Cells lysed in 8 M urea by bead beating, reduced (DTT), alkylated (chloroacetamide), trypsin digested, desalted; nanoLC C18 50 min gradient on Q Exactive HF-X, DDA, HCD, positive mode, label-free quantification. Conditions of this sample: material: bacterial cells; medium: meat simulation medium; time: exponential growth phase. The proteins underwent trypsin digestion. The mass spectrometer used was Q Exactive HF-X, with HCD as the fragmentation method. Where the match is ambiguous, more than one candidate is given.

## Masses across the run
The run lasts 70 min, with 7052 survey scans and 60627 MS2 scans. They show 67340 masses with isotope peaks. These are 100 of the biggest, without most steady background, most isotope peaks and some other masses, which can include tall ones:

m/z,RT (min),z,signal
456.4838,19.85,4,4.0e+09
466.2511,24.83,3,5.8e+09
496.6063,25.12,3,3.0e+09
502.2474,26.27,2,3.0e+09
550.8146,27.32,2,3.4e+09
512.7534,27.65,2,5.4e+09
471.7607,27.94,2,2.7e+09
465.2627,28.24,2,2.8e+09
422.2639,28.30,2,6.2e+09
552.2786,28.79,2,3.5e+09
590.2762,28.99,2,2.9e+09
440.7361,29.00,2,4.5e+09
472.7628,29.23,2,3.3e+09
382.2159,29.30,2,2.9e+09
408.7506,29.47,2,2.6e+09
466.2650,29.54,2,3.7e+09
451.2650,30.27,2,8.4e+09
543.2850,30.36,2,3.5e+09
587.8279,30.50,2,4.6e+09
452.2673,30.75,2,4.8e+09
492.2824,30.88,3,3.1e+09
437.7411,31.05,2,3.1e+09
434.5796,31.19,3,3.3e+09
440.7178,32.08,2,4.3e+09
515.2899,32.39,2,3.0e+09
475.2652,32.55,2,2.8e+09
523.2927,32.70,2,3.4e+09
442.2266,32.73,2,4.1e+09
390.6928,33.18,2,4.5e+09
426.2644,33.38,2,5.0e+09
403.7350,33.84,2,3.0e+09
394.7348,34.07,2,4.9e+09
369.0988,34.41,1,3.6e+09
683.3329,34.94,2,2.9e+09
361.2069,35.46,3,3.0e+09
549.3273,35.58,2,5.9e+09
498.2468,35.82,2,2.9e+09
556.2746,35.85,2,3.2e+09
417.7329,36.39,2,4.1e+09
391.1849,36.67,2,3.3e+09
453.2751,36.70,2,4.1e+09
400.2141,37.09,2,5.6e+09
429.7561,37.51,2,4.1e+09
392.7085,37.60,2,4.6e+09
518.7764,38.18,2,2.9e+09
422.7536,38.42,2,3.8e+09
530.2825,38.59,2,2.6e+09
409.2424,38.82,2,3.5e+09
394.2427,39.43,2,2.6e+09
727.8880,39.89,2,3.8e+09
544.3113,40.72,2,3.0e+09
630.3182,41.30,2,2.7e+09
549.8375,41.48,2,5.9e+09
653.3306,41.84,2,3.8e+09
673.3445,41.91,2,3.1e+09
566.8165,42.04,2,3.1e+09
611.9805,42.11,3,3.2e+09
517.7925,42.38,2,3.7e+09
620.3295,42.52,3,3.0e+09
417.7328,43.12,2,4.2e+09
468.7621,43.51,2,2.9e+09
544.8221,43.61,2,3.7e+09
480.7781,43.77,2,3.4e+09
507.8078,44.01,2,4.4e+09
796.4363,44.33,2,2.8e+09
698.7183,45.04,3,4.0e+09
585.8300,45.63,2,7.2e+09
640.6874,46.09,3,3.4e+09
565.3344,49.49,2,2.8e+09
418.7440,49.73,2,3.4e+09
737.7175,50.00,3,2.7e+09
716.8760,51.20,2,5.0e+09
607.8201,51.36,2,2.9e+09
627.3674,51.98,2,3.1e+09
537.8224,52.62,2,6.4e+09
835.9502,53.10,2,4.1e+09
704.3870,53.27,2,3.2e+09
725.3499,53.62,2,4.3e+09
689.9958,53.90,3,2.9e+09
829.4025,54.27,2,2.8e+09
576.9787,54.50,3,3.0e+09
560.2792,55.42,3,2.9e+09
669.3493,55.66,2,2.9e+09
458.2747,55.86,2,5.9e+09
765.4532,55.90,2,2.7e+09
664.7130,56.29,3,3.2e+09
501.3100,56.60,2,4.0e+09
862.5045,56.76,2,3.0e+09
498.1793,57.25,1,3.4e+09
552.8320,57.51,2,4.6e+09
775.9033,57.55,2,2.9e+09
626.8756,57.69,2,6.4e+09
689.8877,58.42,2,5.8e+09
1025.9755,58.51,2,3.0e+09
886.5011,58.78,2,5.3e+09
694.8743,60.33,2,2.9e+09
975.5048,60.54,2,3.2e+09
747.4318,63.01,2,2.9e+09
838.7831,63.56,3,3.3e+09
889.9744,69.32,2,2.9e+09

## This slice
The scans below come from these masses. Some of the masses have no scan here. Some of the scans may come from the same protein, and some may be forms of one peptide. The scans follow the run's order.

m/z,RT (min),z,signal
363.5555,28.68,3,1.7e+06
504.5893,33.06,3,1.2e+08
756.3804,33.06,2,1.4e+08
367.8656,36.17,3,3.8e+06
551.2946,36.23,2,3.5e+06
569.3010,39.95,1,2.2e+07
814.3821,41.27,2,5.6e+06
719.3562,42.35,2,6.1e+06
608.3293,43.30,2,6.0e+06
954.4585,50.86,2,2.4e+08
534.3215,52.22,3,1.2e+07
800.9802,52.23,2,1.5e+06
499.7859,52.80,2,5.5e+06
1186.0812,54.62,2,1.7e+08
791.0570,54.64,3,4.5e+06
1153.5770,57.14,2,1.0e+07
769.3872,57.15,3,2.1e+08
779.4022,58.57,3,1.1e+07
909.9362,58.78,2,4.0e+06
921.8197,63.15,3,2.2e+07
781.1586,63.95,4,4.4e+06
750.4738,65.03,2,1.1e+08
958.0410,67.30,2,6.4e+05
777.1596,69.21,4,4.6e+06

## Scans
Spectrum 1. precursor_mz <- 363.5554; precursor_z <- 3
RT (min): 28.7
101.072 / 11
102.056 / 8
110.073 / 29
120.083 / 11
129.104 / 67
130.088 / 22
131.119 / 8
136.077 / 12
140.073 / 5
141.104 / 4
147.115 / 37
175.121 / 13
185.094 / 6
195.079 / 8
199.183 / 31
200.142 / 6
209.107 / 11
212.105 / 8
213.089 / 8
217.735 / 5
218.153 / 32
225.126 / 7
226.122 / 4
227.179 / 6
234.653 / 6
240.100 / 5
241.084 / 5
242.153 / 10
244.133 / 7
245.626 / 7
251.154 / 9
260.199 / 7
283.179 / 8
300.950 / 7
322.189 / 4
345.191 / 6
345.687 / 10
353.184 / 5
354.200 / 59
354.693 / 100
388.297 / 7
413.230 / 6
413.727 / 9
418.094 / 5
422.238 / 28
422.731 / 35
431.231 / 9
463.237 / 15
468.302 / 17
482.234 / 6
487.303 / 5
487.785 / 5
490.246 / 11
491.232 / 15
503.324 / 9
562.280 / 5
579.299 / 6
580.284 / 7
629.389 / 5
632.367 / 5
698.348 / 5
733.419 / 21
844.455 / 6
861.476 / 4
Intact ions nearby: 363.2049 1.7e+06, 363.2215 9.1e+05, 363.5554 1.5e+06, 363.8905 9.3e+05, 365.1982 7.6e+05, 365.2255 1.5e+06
Peak assignments: imm. Q = 101.072 | imm. E = 102.056 | y1-H2O = 129.104 | y1-NH3 = 130.088 | y1 = 147.115 | a2 = 199.183 | b2 = 227.179 | y2 = 260.199 | y3 = 388.297 | y7-H2O++ = 422.238 | y7-NH3++ = 422.731 | y8++ = 487.785 | y4 = 503.324 | y5 = 632.367 | y6 = 733.419 | y7-NH3 = 844.455 | y7 = 861.476
What it could be:
  IIQTEDKLK picked at isotope +1 - 0.99
Source protein: Permease IIC component (celB, A0AB35FYH7)

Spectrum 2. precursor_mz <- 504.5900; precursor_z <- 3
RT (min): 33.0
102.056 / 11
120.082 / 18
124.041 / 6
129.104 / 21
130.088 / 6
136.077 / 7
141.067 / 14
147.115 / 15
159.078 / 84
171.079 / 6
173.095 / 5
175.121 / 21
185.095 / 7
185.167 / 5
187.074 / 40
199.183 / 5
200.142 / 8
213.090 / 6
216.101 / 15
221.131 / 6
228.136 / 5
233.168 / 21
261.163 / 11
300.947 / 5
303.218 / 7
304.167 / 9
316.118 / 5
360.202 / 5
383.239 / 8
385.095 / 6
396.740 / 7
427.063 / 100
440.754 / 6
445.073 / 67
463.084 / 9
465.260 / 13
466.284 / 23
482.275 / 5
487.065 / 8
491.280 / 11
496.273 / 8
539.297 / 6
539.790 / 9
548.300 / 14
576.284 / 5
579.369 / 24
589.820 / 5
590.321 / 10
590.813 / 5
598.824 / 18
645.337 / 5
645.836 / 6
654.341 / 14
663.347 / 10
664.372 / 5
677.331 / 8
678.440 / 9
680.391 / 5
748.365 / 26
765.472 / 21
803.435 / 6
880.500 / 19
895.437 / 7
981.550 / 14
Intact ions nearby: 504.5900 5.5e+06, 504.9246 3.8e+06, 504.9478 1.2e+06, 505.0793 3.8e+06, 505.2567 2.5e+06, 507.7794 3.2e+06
Peak assignments: imm. E = 102.056 | imm. Y = 136.077 | a2 = 159.078 | y1 = 175.121 | b2 = 187.074 | int(TN) = 216.101 | y2 = 303.218 | b3 = 316.118 | y6++ = 383.239 | y7++ = 440.754 | y3 = 466.284 | y8-H2O++ = 482.275 | y8++ = 491.280 | y9-H2O++ = 539.297 | y9-NH3++ = 539.790 | y9++ = 548.300 | y4 = 579.369 | y10-H2O++ = 589.820 | y10++ = 598.824 | y11-H2O++ = 654.341 | y11++ = 663.347 | y5 = 678.440 | y6 = 765.472 | y7 = 880.500 | y8 = 981.550
What it could be:
  DAETNTDSVIYKR - 0.99
Source protein: Ribosome hibernation promoting factor (raiA, A0AB35G175)

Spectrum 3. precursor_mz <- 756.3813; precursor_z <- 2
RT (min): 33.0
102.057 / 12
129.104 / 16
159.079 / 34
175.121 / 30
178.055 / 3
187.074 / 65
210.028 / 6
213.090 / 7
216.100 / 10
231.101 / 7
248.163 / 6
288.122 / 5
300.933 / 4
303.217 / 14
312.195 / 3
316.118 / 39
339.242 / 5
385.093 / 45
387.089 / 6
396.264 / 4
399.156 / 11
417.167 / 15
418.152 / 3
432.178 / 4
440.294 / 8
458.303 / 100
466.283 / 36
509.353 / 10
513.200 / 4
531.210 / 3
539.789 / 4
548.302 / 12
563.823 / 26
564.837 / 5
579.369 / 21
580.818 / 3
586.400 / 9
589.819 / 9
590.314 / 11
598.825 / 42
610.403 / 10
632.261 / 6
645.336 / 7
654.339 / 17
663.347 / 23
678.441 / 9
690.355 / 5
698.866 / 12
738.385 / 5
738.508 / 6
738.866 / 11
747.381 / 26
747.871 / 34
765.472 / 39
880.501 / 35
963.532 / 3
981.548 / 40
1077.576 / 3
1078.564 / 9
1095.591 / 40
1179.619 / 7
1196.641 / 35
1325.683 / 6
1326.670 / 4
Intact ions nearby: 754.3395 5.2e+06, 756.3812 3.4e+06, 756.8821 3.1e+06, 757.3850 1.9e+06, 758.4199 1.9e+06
Same neutral mass as scan 2, in a different charge state and at about the same time. Recurring here: scan 2's y4, y5, y6, y7, y8, y9++, y10++ and y11++.
Peak assignments: imm. E = 102.057 | a2 = 159.079 | y1 = 175.121 | b2 = 187.074 | int(ET-H2O) = 213.090 | int(TN) = 216.100 | int(ET) = 231.101 | a3 = 288.122 | y2 = 303.217 | b3 = 316.118 | b4-H2O = 399.156 | b4 = 417.167 | int(TNTD) = 432.178 | y3 = 466.283 | b5-H2O = 513.200 | b5 = 531.210 | y9-NH3++ = 539.789 | y9++ = 548.302 | y4 = 579.369 | y10-H2O++ = 589.819 | y10-NH3++ = 590.314 | y10++ = 598.825 | b6 = 632.261 | y11-H2O++ = 654.339 | y11++ = 663.347 | y5 = 678.441 | y12-NH3++ = 690.355 | y12++ = 698.866 | parent-H2O++ = 747.381 | parent-NH3++ = 747.871 | y6 = 765.472 | y7 = 880.501 | y8-H2O = 963.532 | y8 = 981.548 | y9-H2O = 1077.576 | y9-NH3 = 1078.564 | y9 = 1095.591 | y10-NH3 = 1179.619 | y10 = 1196.641 | y11 = 1325.683
What it could be:
  DAETNTDSVIYKR - 0.99
Source protein: Ribosome hibernation promoting factor (raiA, A0AB35G175)

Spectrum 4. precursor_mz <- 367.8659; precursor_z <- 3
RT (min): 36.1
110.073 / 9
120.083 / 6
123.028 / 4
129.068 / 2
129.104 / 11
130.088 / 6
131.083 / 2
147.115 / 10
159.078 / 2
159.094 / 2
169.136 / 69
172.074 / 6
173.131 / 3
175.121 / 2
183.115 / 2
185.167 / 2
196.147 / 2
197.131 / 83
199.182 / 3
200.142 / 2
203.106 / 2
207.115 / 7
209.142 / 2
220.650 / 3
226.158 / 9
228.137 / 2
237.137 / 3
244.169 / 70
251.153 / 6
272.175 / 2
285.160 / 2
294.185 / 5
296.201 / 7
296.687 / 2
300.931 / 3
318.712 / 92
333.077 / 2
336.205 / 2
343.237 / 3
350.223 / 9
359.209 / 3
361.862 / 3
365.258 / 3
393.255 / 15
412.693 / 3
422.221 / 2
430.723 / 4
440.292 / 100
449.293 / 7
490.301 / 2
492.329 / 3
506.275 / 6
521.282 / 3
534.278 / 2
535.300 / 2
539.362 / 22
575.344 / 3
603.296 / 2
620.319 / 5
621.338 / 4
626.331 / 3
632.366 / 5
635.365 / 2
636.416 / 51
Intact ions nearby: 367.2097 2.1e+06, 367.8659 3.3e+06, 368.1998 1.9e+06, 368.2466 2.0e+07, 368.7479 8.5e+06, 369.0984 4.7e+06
Peak assignments: imm. H = 110.073 | imm. F = 120.083 | y1-H2O = 129.104 | y1-NH3 = 130.088 | y1 = 147.115 | parent-H2O+++ = 361.862 | b7-H2O++ = 412.693 | y7++ = 430.723 | y5 = 626.331
What it could be:
  QISFDHNLK - 0.90
Source protein: Serine/threonine-protein phosphatase (KII88_03870, A0AB35FZ90)

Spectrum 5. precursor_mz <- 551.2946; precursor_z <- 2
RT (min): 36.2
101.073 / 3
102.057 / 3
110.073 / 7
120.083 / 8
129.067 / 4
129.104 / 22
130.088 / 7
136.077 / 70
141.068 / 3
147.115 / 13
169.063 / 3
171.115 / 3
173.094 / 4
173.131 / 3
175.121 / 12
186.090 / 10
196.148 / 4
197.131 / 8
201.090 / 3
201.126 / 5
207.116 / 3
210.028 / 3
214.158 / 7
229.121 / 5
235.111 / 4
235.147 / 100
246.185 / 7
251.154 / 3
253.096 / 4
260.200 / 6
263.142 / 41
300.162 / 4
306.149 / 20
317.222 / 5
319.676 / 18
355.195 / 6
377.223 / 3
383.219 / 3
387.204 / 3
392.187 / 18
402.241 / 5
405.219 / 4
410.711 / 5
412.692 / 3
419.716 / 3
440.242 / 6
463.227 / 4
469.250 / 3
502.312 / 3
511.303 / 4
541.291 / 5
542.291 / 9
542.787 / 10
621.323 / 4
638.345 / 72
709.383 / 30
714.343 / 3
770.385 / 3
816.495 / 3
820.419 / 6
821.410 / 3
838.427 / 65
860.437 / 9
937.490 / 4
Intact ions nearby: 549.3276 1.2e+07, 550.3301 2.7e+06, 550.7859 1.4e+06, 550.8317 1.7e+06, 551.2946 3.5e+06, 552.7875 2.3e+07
Peak assignments: a1 = 101.073 | imm. H = 110.073 | imm. F = 120.083 | y1-H2O = 129.104 | y1-NH3 = 130.088 | y1 = 147.115 | a2 = 214.158 | y2 = 260.200 | y6++ = 387.204 | b7-H2O++ = 412.692 | y4 = 511.303 | parent-H2O++ = 542.291 | parent-NH3++ = 542.787 | y7 = 860.437
What it could be:
  QISFDHNLK - 0.90
Source protein: Serine/threonine-protein phosphatase (KII88_03870, A0AB35FZ90)

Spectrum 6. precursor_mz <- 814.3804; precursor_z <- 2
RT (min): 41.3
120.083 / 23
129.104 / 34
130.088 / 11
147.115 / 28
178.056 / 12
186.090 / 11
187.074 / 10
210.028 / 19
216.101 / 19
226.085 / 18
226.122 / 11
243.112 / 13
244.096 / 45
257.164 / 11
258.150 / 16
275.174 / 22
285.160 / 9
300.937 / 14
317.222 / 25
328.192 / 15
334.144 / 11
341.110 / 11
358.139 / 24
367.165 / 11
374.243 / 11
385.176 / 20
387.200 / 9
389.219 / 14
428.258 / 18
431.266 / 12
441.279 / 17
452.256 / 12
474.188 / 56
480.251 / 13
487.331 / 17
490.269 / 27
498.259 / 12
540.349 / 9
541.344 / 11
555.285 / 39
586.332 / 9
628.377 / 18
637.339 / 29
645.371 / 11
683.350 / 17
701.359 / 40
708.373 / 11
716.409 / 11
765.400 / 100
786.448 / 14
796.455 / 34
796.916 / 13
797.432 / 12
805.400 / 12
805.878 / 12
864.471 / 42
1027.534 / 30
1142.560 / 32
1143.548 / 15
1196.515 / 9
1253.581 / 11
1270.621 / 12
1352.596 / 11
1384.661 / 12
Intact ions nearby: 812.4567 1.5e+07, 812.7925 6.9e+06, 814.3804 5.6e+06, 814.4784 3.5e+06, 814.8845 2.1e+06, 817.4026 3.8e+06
Peak assignments: imm. F = 120.083 | y1-H2O = 129.104 | y1-NH3 = 130.088 | y1 = 147.115 | a2 = 216.101 | b2-H2O = 226.085 | int(NQ) = 243.112 | b2 = 244.096 | y2-H2O = 257.164 | y2-NH3 = 258.150 | y2 = 275.174 | b3-NH3 = 341.110 | b3 = 358.139 | y3 = 389.219 | y4 = 490.269 | y5 = 637.339 | y6 = 708.373 | y7 = 765.400 | y8 = 864.471 | y9 = 1027.534 | y10 = 1142.560 | y11 = 1270.621 | y12 = 1384.661
What it could be:
  NENQDYVGAFTNQK - 0.99
Source protein: Serine/threonine-protein phosphatase (KII88_03870, A0AB35FZ90)

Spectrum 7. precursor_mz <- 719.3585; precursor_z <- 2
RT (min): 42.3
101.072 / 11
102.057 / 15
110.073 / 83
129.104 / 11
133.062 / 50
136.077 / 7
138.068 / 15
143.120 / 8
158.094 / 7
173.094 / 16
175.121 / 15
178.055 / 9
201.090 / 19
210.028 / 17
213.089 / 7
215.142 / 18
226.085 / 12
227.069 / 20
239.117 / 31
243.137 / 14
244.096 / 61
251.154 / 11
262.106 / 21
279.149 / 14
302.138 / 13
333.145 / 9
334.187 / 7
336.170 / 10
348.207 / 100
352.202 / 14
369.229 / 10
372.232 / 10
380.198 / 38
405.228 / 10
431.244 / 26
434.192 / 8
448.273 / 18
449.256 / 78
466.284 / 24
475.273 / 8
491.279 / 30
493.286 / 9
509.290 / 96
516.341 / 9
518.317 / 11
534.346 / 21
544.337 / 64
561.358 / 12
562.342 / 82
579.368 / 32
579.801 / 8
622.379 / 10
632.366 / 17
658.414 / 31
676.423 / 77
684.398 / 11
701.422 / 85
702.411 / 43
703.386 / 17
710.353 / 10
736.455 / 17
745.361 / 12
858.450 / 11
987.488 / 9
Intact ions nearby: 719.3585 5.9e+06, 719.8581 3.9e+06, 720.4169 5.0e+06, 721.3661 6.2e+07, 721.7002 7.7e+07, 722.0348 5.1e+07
Peak assignments: a1 = 101.072 | imm. E = 102.057 | y1 = 133.062 | imm. Y = 136.077 | b2-H2O = 226.085 | b2-NH3 = 227.069 | b2 = 244.096 | y2 = 262.106 | y3 = 333.145 | y4 = 434.192 | b11-H2O++ = 579.801 | parent-H2O++ = 710.353 | b7-NH3 = 745.361 | b8-NH3 = 858.450 | b9-NH3 = 987.488
What it could be:
  QDGKYGLLETAEN - 0.90
Source protein: Ribosome hibernation promoting factor (raiA, A0AB35G175)

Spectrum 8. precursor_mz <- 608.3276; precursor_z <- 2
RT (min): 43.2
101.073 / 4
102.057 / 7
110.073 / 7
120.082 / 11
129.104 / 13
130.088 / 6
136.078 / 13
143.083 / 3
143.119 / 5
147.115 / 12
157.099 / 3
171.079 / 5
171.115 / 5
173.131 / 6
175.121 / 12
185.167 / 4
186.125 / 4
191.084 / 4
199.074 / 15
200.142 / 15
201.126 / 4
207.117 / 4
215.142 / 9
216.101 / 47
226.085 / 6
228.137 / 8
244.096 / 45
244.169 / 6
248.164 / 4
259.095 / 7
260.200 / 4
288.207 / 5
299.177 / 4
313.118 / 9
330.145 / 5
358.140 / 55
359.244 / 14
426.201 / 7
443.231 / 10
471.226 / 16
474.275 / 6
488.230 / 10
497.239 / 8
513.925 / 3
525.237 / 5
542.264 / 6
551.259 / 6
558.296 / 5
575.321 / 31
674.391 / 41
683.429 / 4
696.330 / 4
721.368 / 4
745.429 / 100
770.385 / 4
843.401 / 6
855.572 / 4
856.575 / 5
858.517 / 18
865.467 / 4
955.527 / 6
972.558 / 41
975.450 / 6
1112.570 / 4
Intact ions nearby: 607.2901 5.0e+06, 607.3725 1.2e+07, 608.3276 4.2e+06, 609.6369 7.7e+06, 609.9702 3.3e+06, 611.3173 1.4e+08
Peak assignments: imm. E = 102.057 | int(AV-CO) = 143.119 | int(AV) = 171.115 | int(VT-CO) = 173.131 | y1 = 175.121 | int(NI-CO) = 200.142 | int(VT) = 201.126 | a2 = 216.101 | b2-H2O = 226.085 | int(NI) = 228.137 | b2 = 244.096 | y2 = 288.207 | int(NIA) = 299.177 | a3 = 330.145 | b3 = 358.140 | y3 = 359.244 | a4 = 443.231 | b4 = 471.226 | y4 = 474.275 | b5-NH3 = 525.237 | b5 = 542.264 | y5-NH3 = 558.296 | y5 = 575.321 | y6 = 674.391 | y7 = 745.429 | y8 = 858.517 | y9-NH3 = 955.527 | y9 = 972.558
What it could be:
  [Carbamidomethyl]-GENIAVTDALR - 0.65
  GE[Carbamidomethyl]NIAVTDALR - 0.05
Source protein: Ribosome hibernation promoting factor (raiA, A0AB35G175), if the peptide is right

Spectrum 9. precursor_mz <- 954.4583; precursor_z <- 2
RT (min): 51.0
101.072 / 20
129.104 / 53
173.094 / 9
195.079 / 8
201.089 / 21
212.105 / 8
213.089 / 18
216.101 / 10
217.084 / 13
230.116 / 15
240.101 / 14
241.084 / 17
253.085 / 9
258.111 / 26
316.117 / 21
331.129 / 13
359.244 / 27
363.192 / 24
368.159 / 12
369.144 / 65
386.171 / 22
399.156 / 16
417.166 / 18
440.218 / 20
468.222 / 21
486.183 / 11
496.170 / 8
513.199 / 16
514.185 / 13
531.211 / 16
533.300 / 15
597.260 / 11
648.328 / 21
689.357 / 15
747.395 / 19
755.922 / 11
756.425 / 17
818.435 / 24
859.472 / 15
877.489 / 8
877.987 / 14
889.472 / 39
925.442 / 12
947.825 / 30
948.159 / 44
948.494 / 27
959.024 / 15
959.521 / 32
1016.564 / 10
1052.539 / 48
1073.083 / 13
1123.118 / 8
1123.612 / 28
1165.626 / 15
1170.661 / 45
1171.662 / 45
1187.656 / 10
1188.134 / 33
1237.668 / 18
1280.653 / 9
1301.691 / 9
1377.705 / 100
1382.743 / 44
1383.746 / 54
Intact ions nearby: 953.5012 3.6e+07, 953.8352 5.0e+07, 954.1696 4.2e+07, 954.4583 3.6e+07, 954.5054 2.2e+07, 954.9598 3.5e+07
Peak assignments: y1-H2O = 129.104 | a2 = 173.094 | b2 = 201.089 | b3 = 316.117 | int(DTN) = 331.129 | y3 = 363.192 | b4-H2O = 399.156 | b4 = 417.166 | int(NPDL) = 440.218 | b5-H2O = 513.199 | b5-NH3 = 514.185 | b5 = 531.211 | y5 = 533.300 | y6 = 648.328 | y13++ = 689.357 | y7 = 747.395 | y8 = 818.435 | y9 = 889.472 | y10 = 1052.539 | y11 = 1165.626 | y12 = 1280.653 | y13 = 1377.705
What it could be:
  AEDTNPDLYAAVDAVSEK - 0.99
Source protein: Ribosome hibernation promoting factor (raiA, A0AB35G175)
Probably mixed in: QEQVETNIYGSVKPDPTLSQAVDIAR (3+), giving b2 = 258.111 | y3 = 359.244 | b3 = 386.171 | y8 = 859.472 | y11 = 1170.661 | y13 = 1382.743

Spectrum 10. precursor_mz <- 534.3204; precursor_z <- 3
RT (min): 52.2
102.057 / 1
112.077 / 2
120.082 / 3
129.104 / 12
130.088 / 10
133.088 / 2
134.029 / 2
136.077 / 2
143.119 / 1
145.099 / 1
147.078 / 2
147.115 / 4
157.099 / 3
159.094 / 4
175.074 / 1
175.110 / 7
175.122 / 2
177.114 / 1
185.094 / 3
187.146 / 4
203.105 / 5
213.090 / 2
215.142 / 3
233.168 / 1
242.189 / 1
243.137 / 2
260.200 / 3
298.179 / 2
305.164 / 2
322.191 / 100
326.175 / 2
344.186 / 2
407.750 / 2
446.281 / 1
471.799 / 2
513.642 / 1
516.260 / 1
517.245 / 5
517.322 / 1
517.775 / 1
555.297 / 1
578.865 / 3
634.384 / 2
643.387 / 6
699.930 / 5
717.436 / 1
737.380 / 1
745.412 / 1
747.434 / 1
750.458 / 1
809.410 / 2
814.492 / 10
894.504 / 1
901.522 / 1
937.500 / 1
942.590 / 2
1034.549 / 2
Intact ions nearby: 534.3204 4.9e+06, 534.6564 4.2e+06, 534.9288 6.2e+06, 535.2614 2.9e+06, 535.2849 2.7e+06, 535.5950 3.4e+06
Peak assignments: imm. E = 102.057 | y1-H2O = 129.104 | y1-NH3 = 130.088 | y1 = 147.115 | imm. W = 159.094 | a2 = 175.110 | b2-H2O = 185.094 | b2 = 203.105 | y2-H2O = 242.189 | y2 = 260.200 | b3-H2O = 298.179 | int(TIE-H2O) = 326.175 | int(TIE) = 344.186 | y7++ = 407.750 | y3 = 446.281 | y8++ = 471.799 | y4 = 517.322 | int(PSIAW) = 555.297 | y10++ = 578.865 | y11-H2O++ = 634.384 | y11++ = 643.387 | y12++ = 699.930 | y6 = 717.436 | y13++ = 750.458 | y7 = 814.492 | y8 = 942.590
What it could be:
  TTIETIKPSIAWIK - 0.99
Source protein: Serine/threonine-protein phosphatase (KII88_03870, A0AB35FZ90)

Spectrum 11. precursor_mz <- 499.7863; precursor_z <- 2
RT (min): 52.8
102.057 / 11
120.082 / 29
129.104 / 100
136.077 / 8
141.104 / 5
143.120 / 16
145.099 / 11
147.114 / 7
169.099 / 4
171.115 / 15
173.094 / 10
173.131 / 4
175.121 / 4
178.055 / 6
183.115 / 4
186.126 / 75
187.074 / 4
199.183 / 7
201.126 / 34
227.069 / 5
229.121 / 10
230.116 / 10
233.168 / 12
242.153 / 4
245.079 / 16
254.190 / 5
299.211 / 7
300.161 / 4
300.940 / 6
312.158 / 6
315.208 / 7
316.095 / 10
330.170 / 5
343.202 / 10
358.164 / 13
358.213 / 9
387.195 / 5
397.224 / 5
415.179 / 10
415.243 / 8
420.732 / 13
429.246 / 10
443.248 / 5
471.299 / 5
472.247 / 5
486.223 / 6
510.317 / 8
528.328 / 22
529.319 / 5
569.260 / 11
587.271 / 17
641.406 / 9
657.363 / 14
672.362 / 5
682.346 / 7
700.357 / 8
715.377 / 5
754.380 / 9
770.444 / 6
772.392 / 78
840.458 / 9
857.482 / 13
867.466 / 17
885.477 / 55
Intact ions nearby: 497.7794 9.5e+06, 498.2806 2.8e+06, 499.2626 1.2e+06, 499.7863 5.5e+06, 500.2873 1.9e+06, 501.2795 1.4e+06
Peak assignments: imm. E = 102.057 | y1-H2O = 129.104 | y1 = 147.114 | a2 = 199.183 | int(IEGD) = 415.179 | y4 = 471.299 | y7-H2O = 754.380 | y7 = 772.392 | y8-H2O = 867.466 | y8 = 885.477
What it could be:
  IIEGDVPQK - 0.90
Source protein: ATP-dependent Clp protease ATP-binding subunit (RAK27_07460, A0AAW9K242, Carnobacterium maltaromaticum)

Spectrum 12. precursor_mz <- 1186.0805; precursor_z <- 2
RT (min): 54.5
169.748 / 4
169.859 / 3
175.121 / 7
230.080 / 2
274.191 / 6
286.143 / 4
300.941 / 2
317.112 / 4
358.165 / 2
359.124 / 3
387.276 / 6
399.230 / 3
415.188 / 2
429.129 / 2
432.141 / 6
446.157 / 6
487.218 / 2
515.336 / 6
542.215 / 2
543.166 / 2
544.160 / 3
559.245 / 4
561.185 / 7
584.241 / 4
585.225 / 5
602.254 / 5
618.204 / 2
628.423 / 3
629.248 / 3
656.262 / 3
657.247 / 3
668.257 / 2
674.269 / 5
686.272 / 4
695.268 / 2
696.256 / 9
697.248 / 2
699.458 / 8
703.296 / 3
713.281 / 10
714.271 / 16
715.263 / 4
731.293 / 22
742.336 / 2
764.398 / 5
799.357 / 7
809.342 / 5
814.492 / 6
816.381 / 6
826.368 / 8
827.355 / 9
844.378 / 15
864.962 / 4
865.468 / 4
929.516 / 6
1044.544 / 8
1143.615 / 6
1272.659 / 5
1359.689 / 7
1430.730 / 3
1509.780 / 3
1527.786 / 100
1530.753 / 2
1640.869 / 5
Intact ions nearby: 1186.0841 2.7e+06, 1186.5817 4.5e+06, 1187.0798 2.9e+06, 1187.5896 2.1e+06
Peak assignments: y1 = 175.121 | int(ND) = 230.080 | y2 = 274.191 | b3 = 286.143 | int(DSN) = 317.112 | int(DEI) = 358.165 | int(NDE) = 359.124 | y3 = 387.276 | int(DDAL) = 415.188 | int(DSND) = 432.141 | int(SNDE) = 446.157 | b5 = 487.218 | y4 = 515.336 | b6-H2O = 584.241 | b6-NH3 = 585.225 | b6 = 602.254 | y5 = 628.423 | y6 = 699.458 | a7 = 703.296 | b7-H2O = 713.281 | b7-NH3 = 714.271 | b7 = 731.293 | y14++ = 764.398 | y7 = 814.492 | a8 = 816.381 | b8-H2O = 826.368 | b8-NH3 = 827.355 | b8 = 844.378 | y8 = 929.516 | y9 = 1044.544 | y10 = 1143.615 | y11 = 1272.659 | y12 = 1359.689 | y13 = 1430.730 | y14-H2O = 1509.780 | y14 = 1527.786 | y15 = 1640.869
What it could be:
  GIDSNDEIPASEVDDDALQIVR - 0.99
Source protein: Ribosome hibernation promoting factor (raiA, A0AB35G175)

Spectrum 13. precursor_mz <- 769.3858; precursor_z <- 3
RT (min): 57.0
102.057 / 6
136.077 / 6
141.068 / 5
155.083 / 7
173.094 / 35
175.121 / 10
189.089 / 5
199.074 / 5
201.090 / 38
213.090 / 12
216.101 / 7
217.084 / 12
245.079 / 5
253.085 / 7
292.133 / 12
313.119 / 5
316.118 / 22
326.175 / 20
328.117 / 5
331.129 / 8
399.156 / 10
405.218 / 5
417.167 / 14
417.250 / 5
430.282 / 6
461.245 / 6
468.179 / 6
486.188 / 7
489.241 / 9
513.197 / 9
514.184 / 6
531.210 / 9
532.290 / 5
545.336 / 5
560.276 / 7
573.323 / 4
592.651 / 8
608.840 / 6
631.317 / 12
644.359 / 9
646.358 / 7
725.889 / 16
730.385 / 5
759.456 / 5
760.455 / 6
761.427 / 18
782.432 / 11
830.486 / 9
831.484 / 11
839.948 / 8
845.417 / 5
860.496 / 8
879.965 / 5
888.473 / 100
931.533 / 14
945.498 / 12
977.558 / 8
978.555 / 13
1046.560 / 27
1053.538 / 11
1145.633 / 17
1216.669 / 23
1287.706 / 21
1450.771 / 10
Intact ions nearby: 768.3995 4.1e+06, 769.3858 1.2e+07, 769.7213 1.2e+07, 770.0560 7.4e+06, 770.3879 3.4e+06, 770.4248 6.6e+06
Relative to scan 9, this peptide measures about 398.23 Da heavier. Shared peaks include scan 9's b2, b3, b4 and b5. Moved by the same mass: that scan's y3 to 761.427 (y6 here), y5 to 931.533 (y8 here), y6 to 1046.560 (y9 here), y7 to 1145.633 (y10 here), y8 to 1216.669 (y11 here).
Peak assignments: imm. E = 102.057 | imm. Y = 136.077 | a2 = 173.094 | y1 = 175.121 | int(DT-CO) = 189.089 | int(DT-H2O) = 199.074 | b2 = 201.090 | int(PD) = 213.090 | int(TN) = 216.101 | int(DT) = 217.084 | int(ED) = 245.079 | int(DTN-H2O) = 313.119 | b3 = 316.118 | int(PDL) = 326.175 | int(DTN) = 331.129 | b4-H2O = 399.156 | int(YAAV) = 405.218 | b4 = 417.167 | y3 = 417.250 | int(PDLY) = 489.241 | b5-H2O = 513.197 | b5-NH3 = 514.184 | b5 = 531.210 | int(PDLYA) = 560.276 | y10++ = 573.323 | y11++ = 608.840 | int(PDLYAA) = 631.317 | y12++ = 644.359 | y13++ = 725.889 | y6 = 761.427 | y14++ = 782.432 | y15++ = 839.948 | y7 = 860.496 | y16-NH3++ = 879.965 | y16++ = 888.473 | y8 = 931.533 | y17++ = 945.498 | y9 = 1046.560 | y19++ = 1053.538 | y10 = 1145.633 | y11 = 1216.669 | y12 = 1287.706 | y13 = 1450.771
What it could be:
  AEDTNPDLYAAVDAVSEKLER - 0.99
Source protein: Ribosome hibernation promoting factor (raiA, A0AB35G175)

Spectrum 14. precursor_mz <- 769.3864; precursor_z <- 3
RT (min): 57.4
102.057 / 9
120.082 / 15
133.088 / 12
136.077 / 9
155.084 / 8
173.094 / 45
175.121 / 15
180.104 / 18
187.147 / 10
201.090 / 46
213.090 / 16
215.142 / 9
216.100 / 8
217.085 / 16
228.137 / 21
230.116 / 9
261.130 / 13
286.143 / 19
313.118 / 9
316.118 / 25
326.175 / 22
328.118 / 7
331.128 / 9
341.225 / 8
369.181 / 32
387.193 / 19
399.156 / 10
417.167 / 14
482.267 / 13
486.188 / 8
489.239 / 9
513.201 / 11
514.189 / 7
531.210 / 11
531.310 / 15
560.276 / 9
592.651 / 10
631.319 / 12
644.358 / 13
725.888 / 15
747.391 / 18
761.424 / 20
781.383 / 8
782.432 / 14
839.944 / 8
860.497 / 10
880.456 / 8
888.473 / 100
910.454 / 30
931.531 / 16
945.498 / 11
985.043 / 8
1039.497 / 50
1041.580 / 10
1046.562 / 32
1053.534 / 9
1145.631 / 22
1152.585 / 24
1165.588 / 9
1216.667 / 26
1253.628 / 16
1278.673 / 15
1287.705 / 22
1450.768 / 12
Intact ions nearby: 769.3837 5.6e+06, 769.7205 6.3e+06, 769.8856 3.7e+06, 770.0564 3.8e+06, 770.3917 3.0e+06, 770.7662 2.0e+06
The same precursor as scan 13 and at about the same time. Shared peaks include that scan's y12++, y13, y13++, y14++, y15++, y16++, y17++ and y19++.
Peak assignments: imm. E = 102.057 | imm. Y = 136.077 | a2 = 173.094 | y1 = 175.121 | b2 = 201.090 | int(PD) = 213.090 | int(TN) = 216.100 | int(DT) = 217.085 | int(AVD) = 286.143 | int(DTN-H2O) = 313.118 | b3 = 316.118 | int(PDL) = 326.175 | int(DTN) = 331.128 | int(AVSE) = 387.193 | b4-H2O = 399.156 | b4 = 417.167 | int(PDLY) = 489.239 | b5-H2O = 513.201 | b5-NH3 = 514.189 | b5 = 531.210 | int(PDLYA) = 560.276 | int(PDLYAA) = 631.319 | y12++ = 644.358 | y13++ = 725.888 | y6 = 761.424 | y14++ = 782.432 | y15++ = 839.944 | y7 = 860.497 | y16++ = 888.473 | y8 = 931.531 | y17++ = 945.498 | y9 = 1046.562 | y19++ = 1053.534 | y10 = 1145.631 | y11 = 1216.667 | y12 = 1287.705 | y13 = 1450.768
What it could be:
  AEDTNPDLYAAVDAVSEKLER - 0.99
Source protein: Ribosome hibernation promoting factor (raiA, A0AB35G175)

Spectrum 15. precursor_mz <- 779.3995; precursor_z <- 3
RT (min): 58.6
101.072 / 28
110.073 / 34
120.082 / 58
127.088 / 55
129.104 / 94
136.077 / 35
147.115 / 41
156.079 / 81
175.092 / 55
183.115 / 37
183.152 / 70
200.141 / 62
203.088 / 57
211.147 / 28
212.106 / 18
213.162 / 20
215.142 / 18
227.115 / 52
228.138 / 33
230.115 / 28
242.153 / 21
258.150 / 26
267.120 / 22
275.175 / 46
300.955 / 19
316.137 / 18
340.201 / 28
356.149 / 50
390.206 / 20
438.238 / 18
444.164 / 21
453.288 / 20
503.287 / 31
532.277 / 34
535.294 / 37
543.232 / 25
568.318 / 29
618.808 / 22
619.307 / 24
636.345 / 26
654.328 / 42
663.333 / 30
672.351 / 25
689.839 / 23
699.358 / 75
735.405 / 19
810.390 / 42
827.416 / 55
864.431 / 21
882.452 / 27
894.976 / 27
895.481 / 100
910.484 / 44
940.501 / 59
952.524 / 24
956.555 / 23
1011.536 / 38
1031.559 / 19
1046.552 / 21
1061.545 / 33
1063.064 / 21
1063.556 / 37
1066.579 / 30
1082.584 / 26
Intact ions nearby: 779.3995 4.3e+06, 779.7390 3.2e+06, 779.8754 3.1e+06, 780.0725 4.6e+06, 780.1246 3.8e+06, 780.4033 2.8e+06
Peak assignments: a1 = 101.072 | imm. H = 110.073 | y1 = 156.079 | a2 = 200.141 | y2 = 227.115 | b2 = 228.138 | int(PMS) = 316.137 | y3 = 340.201 | int(PEE) = 356.149 | b4-H2O = 438.238 | y4 = 453.288 | y5 = 568.318 | b11-H2O++ = 618.808 | b11-NH3++ = 619.307 | b12-H2O++ = 654.328 | b12++ = 663.333 | b13-H2O++ = 689.839 | y6 = 699.358 | y7-NH3 = 810.390 | y7 = 827.416 | b8-NH3 = 882.452 | y8 = 940.501 | y9 = 1011.536 | b19-H2O++ = 1046.552 | y10 = 1082.584
What it could be:
  QVDLKPMSPEEAALQMDLLAH - 0.99
Source protein: Ribosome hibernation promoting factor (raiA, A0AB35G175)

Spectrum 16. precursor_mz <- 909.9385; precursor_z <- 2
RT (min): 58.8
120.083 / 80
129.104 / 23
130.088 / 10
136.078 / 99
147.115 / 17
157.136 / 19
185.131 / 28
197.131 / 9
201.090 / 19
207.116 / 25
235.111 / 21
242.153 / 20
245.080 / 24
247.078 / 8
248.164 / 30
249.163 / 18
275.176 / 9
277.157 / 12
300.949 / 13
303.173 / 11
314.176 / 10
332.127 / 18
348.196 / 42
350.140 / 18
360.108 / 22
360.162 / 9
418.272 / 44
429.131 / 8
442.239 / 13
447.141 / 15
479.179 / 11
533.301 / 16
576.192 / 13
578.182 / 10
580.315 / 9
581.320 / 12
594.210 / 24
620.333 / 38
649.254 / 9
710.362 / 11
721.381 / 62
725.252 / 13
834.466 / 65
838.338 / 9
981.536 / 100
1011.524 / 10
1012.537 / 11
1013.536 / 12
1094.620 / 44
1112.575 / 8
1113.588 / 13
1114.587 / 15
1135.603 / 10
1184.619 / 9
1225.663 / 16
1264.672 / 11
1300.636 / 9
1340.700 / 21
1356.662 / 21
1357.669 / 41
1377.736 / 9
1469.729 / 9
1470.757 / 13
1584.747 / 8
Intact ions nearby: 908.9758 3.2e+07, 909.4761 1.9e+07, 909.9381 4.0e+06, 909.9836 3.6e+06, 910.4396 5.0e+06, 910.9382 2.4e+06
Peak assignments: imm. F = 120.083 | y1-H2O = 129.104 | y1-NH3 = 130.088 | y1 = 147.115 | a2 = 207.116 | b2 = 235.111 | int(DE) = 245.080 | int(DM) = 247.078 | y2 = 248.164 | b3-H2O = 332.127 | b3 = 350.140 | int(DED) = 360.108 | int(DML) = 360.162 | y4 = 418.272 | int(SDED) = 447.141 | b4 = 479.179 | y5 = 533.301 | b5 = 594.210 | y6 = 620.333 | y7 = 721.381 | b6 = 725.252 | y8 = 834.466 | b7 = 838.338 | y9 = 981.536 | y10 = 1094.620 | y11 = 1225.663 | y12 = 1340.700 | y13 = 1469.729 | y14 = 1584.747
What it could be:
  FSDEDMLFLTSDGITK - 0.99
Source protein: Serine/threonine-protein phosphatase (KII88_03870, A0AB35FZ90)

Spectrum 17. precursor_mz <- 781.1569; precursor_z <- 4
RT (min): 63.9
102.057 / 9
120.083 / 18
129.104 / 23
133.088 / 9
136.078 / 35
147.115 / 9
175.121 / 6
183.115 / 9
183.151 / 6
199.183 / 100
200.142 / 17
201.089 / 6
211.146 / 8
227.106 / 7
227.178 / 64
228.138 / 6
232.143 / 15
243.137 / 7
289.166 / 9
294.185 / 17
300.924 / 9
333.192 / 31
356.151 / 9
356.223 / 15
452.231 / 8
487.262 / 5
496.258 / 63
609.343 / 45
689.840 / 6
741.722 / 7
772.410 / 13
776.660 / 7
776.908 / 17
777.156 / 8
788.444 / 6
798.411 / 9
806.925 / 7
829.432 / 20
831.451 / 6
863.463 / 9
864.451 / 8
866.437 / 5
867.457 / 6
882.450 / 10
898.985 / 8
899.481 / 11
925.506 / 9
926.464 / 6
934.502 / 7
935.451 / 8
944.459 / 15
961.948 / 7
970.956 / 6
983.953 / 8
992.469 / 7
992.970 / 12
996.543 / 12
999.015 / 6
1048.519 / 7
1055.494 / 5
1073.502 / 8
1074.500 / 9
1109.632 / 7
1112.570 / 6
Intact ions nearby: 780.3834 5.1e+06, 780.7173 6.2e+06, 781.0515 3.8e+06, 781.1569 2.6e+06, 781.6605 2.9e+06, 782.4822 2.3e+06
Peak assignments: imm. E = 102.057 | imm. F = 120.083 | y1-H2O = 129.104 | y1 = 147.115 | a2 = 200.142 | b2 = 228.138 | y2 = 294.185 | int(PEE) = 356.151 | b13-H2O++ = 689.840 | y19+++ = 741.722 | parent-H2O++++ = 776.660 | parent-NH3++++ = 776.908 | parent-NH3++++ isotope = 777.156 | y6 = 788.444 | y13-NH3++ = 798.411 | y13++ = 806.925 | y14++ = 863.463 | b8-NH3 = 882.450 | y15++ = 898.985 | b8 = 899.481 | y7 = 925.506 | y16++ = 934.502 | y8 = 996.543 | y17++ = 999.015 | y9 = 1109.632
What it could be:
  QVDLKPMSPEEAALQM[Oxidation]DLLAHSFFIFK - 0.99
Source protein: Ribosome hibernation promoting factor (raiA, A0AB35G175)

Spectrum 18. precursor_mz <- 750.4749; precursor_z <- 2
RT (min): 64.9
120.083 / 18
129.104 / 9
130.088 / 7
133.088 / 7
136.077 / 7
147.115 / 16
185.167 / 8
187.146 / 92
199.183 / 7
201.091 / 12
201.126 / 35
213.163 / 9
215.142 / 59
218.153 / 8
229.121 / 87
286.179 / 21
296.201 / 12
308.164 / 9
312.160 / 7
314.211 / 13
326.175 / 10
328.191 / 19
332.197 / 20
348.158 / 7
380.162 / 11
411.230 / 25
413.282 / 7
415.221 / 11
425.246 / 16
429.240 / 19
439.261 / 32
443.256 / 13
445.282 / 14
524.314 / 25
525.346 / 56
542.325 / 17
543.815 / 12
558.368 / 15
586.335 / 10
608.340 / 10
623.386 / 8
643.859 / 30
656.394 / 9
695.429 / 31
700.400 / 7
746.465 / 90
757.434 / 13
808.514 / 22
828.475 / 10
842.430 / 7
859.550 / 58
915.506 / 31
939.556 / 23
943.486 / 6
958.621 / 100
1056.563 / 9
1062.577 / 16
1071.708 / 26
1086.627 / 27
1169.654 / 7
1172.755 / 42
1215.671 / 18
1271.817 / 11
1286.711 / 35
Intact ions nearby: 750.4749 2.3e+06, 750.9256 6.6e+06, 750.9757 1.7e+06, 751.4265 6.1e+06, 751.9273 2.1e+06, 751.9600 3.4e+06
Peak assignments: imm. Y = 136.077 | a2 = 201.126 | b2 = 229.121 | int(VTI-H2O) = 296.201 | int(VTI) = 314.211 | b3 = 328.191 | b4-H2O = 411.230 | int(VTIV) = 413.282 | b4 = 429.240 | int(EVTI) = 443.256 | b5-H2O = 524.314 | b5 = 542.325 | b6-H2O = 623.386 | y6 = 746.465 | y7 = 859.550 | y8 = 958.621 | y9 = 1071.708 | y10 = 1172.755 | y11 = 1271.817
What it could be:
  VEVTIVLPYVVLR - 0.99
Source protein: Ribosome hibernation promoting factor (raiA, A0AB35G175)

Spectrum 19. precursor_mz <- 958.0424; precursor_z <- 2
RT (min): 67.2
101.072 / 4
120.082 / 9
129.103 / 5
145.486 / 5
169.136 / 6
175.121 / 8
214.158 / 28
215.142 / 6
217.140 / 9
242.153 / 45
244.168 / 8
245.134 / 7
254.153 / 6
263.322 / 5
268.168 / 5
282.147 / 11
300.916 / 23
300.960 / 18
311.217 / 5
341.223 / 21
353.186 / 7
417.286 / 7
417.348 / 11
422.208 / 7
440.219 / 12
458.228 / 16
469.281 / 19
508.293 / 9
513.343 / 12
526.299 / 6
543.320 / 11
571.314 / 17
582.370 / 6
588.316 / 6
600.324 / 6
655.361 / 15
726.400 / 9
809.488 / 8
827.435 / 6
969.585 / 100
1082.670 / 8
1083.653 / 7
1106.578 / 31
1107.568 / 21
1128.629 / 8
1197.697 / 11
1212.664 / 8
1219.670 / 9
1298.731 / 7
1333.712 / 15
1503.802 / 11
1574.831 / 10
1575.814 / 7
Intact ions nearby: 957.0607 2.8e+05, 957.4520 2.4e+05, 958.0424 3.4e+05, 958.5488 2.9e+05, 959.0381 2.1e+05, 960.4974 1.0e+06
Peak assignments: none made
What it could be: no reliable match

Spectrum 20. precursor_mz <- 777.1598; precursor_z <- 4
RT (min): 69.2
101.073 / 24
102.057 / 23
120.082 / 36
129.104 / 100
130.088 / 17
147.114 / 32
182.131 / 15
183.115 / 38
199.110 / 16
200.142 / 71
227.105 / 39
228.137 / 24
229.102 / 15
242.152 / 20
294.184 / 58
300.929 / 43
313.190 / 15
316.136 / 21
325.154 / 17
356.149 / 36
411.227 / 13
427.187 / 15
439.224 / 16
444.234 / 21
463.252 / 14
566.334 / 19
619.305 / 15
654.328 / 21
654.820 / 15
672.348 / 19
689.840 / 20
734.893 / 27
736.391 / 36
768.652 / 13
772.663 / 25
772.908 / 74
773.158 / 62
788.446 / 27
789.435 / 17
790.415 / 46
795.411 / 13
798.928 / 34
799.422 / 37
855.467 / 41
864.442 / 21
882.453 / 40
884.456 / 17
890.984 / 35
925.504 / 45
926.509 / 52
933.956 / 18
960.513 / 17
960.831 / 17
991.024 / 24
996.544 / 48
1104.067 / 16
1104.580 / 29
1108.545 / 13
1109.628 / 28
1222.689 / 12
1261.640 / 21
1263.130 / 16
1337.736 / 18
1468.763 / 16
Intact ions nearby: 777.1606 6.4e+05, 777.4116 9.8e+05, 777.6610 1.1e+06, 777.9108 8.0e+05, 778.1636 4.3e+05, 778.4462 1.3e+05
Against scan 17, the neutral mass is about 15.99 Da lighter. Recurring here: that scan's b2, y1, y2, y6, y7, y8 and y9. Shifted by that mass, divided by the ion's charge: that scan's y13++ to 798.928, y14++ to 855.467, y15++ to 890.984, y16++ to 926.509, y17++ to 991.024.
Peak assignments: a1 = 101.073 | imm. E = 102.057 | imm. F = 120.082 | y1-H2O = 129.104 | y1-NH3 = 130.088 | y1 = 147.114 | int(PE-CO) = 199.110 | a2 = 200.142 | int(PE) = 227.105 | b2 = 228.137 | int(PM) = 229.102 | int(LQ) = 242.152 | y2 = 294.184 | int(ALQ) = 313.190 | int(PMS) = 316.136 | b3-H2O = 325.154 | int(PEE) = 356.149 | int(PEEA) = 427.187 | b4-NH3 = 439.224 | int(KPMS) = 444.234 | y7++ = 463.252 | b5-H2O = 566.334 | b11-NH3++ = 619.305 | b12-H2O++ = 654.328 | b12-NH3++ = 654.820 | b13-H2O++ = 689.840 | y12++ = 734.893 | y19+++ = 736.391 | parent-H2O++++ = 772.663 | parent-NH3++++ = 772.908 | parent-NH3++++ isotope = 773.158 | y6 = 788.446 | y13-NH3++ = 790.415 | b7-NH3 = 795.411 | y13++ = 798.928 | y14++ = 855.467 | b8-NH3 = 882.453 | y15++ = 890.984 | y7 = 925.504 | y16++ = 926.509 | b17-NH3++ = 933.956 | y17++ = 991.024 | y8 = 996.544 | y19++ = 1104.067 | b10-NH3 = 1108.545 | y9 = 1109.628 | y22++ = 1261.640 | y11 = 1337.736 | y12 = 1468.763
What it could be:
  QVDLKPMSPEEAALQMDLLAHSFFIFK - 0.99
Source protein: Ribosome hibernation promoting factor (raiA, A0AB35G175)

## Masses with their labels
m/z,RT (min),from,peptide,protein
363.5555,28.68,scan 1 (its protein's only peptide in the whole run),IIQTEDKLK picked at isotope +1,celB (rests on one peptide)
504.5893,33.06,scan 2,DAETNTDSVIYKR,raiA
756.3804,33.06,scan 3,DAETNTDSVIYKR,raiA
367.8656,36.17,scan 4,QISFDHNLK,Serine/threonine-protein phosphatase (A0AB35FZ90)
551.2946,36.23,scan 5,QISFDHNLK,Serine/threonine-protein phosphatase (A0AB35FZ90)
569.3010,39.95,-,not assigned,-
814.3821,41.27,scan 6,NENQDYVGAFTNQK,Serine/threonine-protein phosphatase (A0AB35FZ90)
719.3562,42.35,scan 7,QDGKYGLLETAEN,raiA
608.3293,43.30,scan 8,[Carbamidomethyl]-GENIAVTDALR (uncertain),"raiA, if the peptide is right"
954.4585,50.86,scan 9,AEDTNPDLYAAVDAVSEK,raiA
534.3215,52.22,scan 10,TTIETIKPSIAWIK,Serine/threonine-protein phosphatase (A0AB35FZ90)
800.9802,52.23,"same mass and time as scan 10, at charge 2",TTIETIKPSIAWIK,Serine/threonine-protein phosphatase (A0AB35FZ90)
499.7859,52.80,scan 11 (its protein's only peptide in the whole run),IIEGDVPQK,ATP-dependent Clp protease ATP-binding subunit (A0AAW9K242) (rests on one peptide)
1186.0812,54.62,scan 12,GIDSNDEIPASEVDDDALQIVR,raiA
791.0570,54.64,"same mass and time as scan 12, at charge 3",GIDSNDEIPASEVDDDALQIVR,raiA
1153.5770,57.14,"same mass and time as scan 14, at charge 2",AEDTNPDLYAAVDAVSEKLER,raiA
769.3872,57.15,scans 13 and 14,AEDTNPDLYAAVDAVSEKLER,raiA
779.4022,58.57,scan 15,QVDLKPMSPEEAALQMDLLAH,raiA
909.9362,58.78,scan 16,FSDEDMLFLTSDGITK,Serine/threonine-protein phosphatase (A0AB35FZ90)
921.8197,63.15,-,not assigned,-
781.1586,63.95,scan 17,QVDLKPMSPEEAALQM[Oxidation]DLLAHSFFIFK,raiA
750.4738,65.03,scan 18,VEVTIVLPYVVLR,raiA
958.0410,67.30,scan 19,not assigned,-
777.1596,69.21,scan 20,QVDLKPMSPEEAALQMDLLAHSFFIFK,raiA

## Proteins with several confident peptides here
- Scans 2, 3, 7, 9, 12, 13, 14, 15, 17, 18 and 20: 8 peptides of Ribosome hibernation promoting factor (raiA, A0AB35G175). These scans cover residues 53-86, 106-127 and 130-182 of its 182 residues. Scan 8 may belong here too.
- Scans 4, 5, 6, 10 and 16: 4 peptides of Serine/threonine-protein phosphatase (KII88_03870, A0AB35FZ90). These scans cover residues 14-27, 62-75, 132-140 and 182-197 of its 248 residues.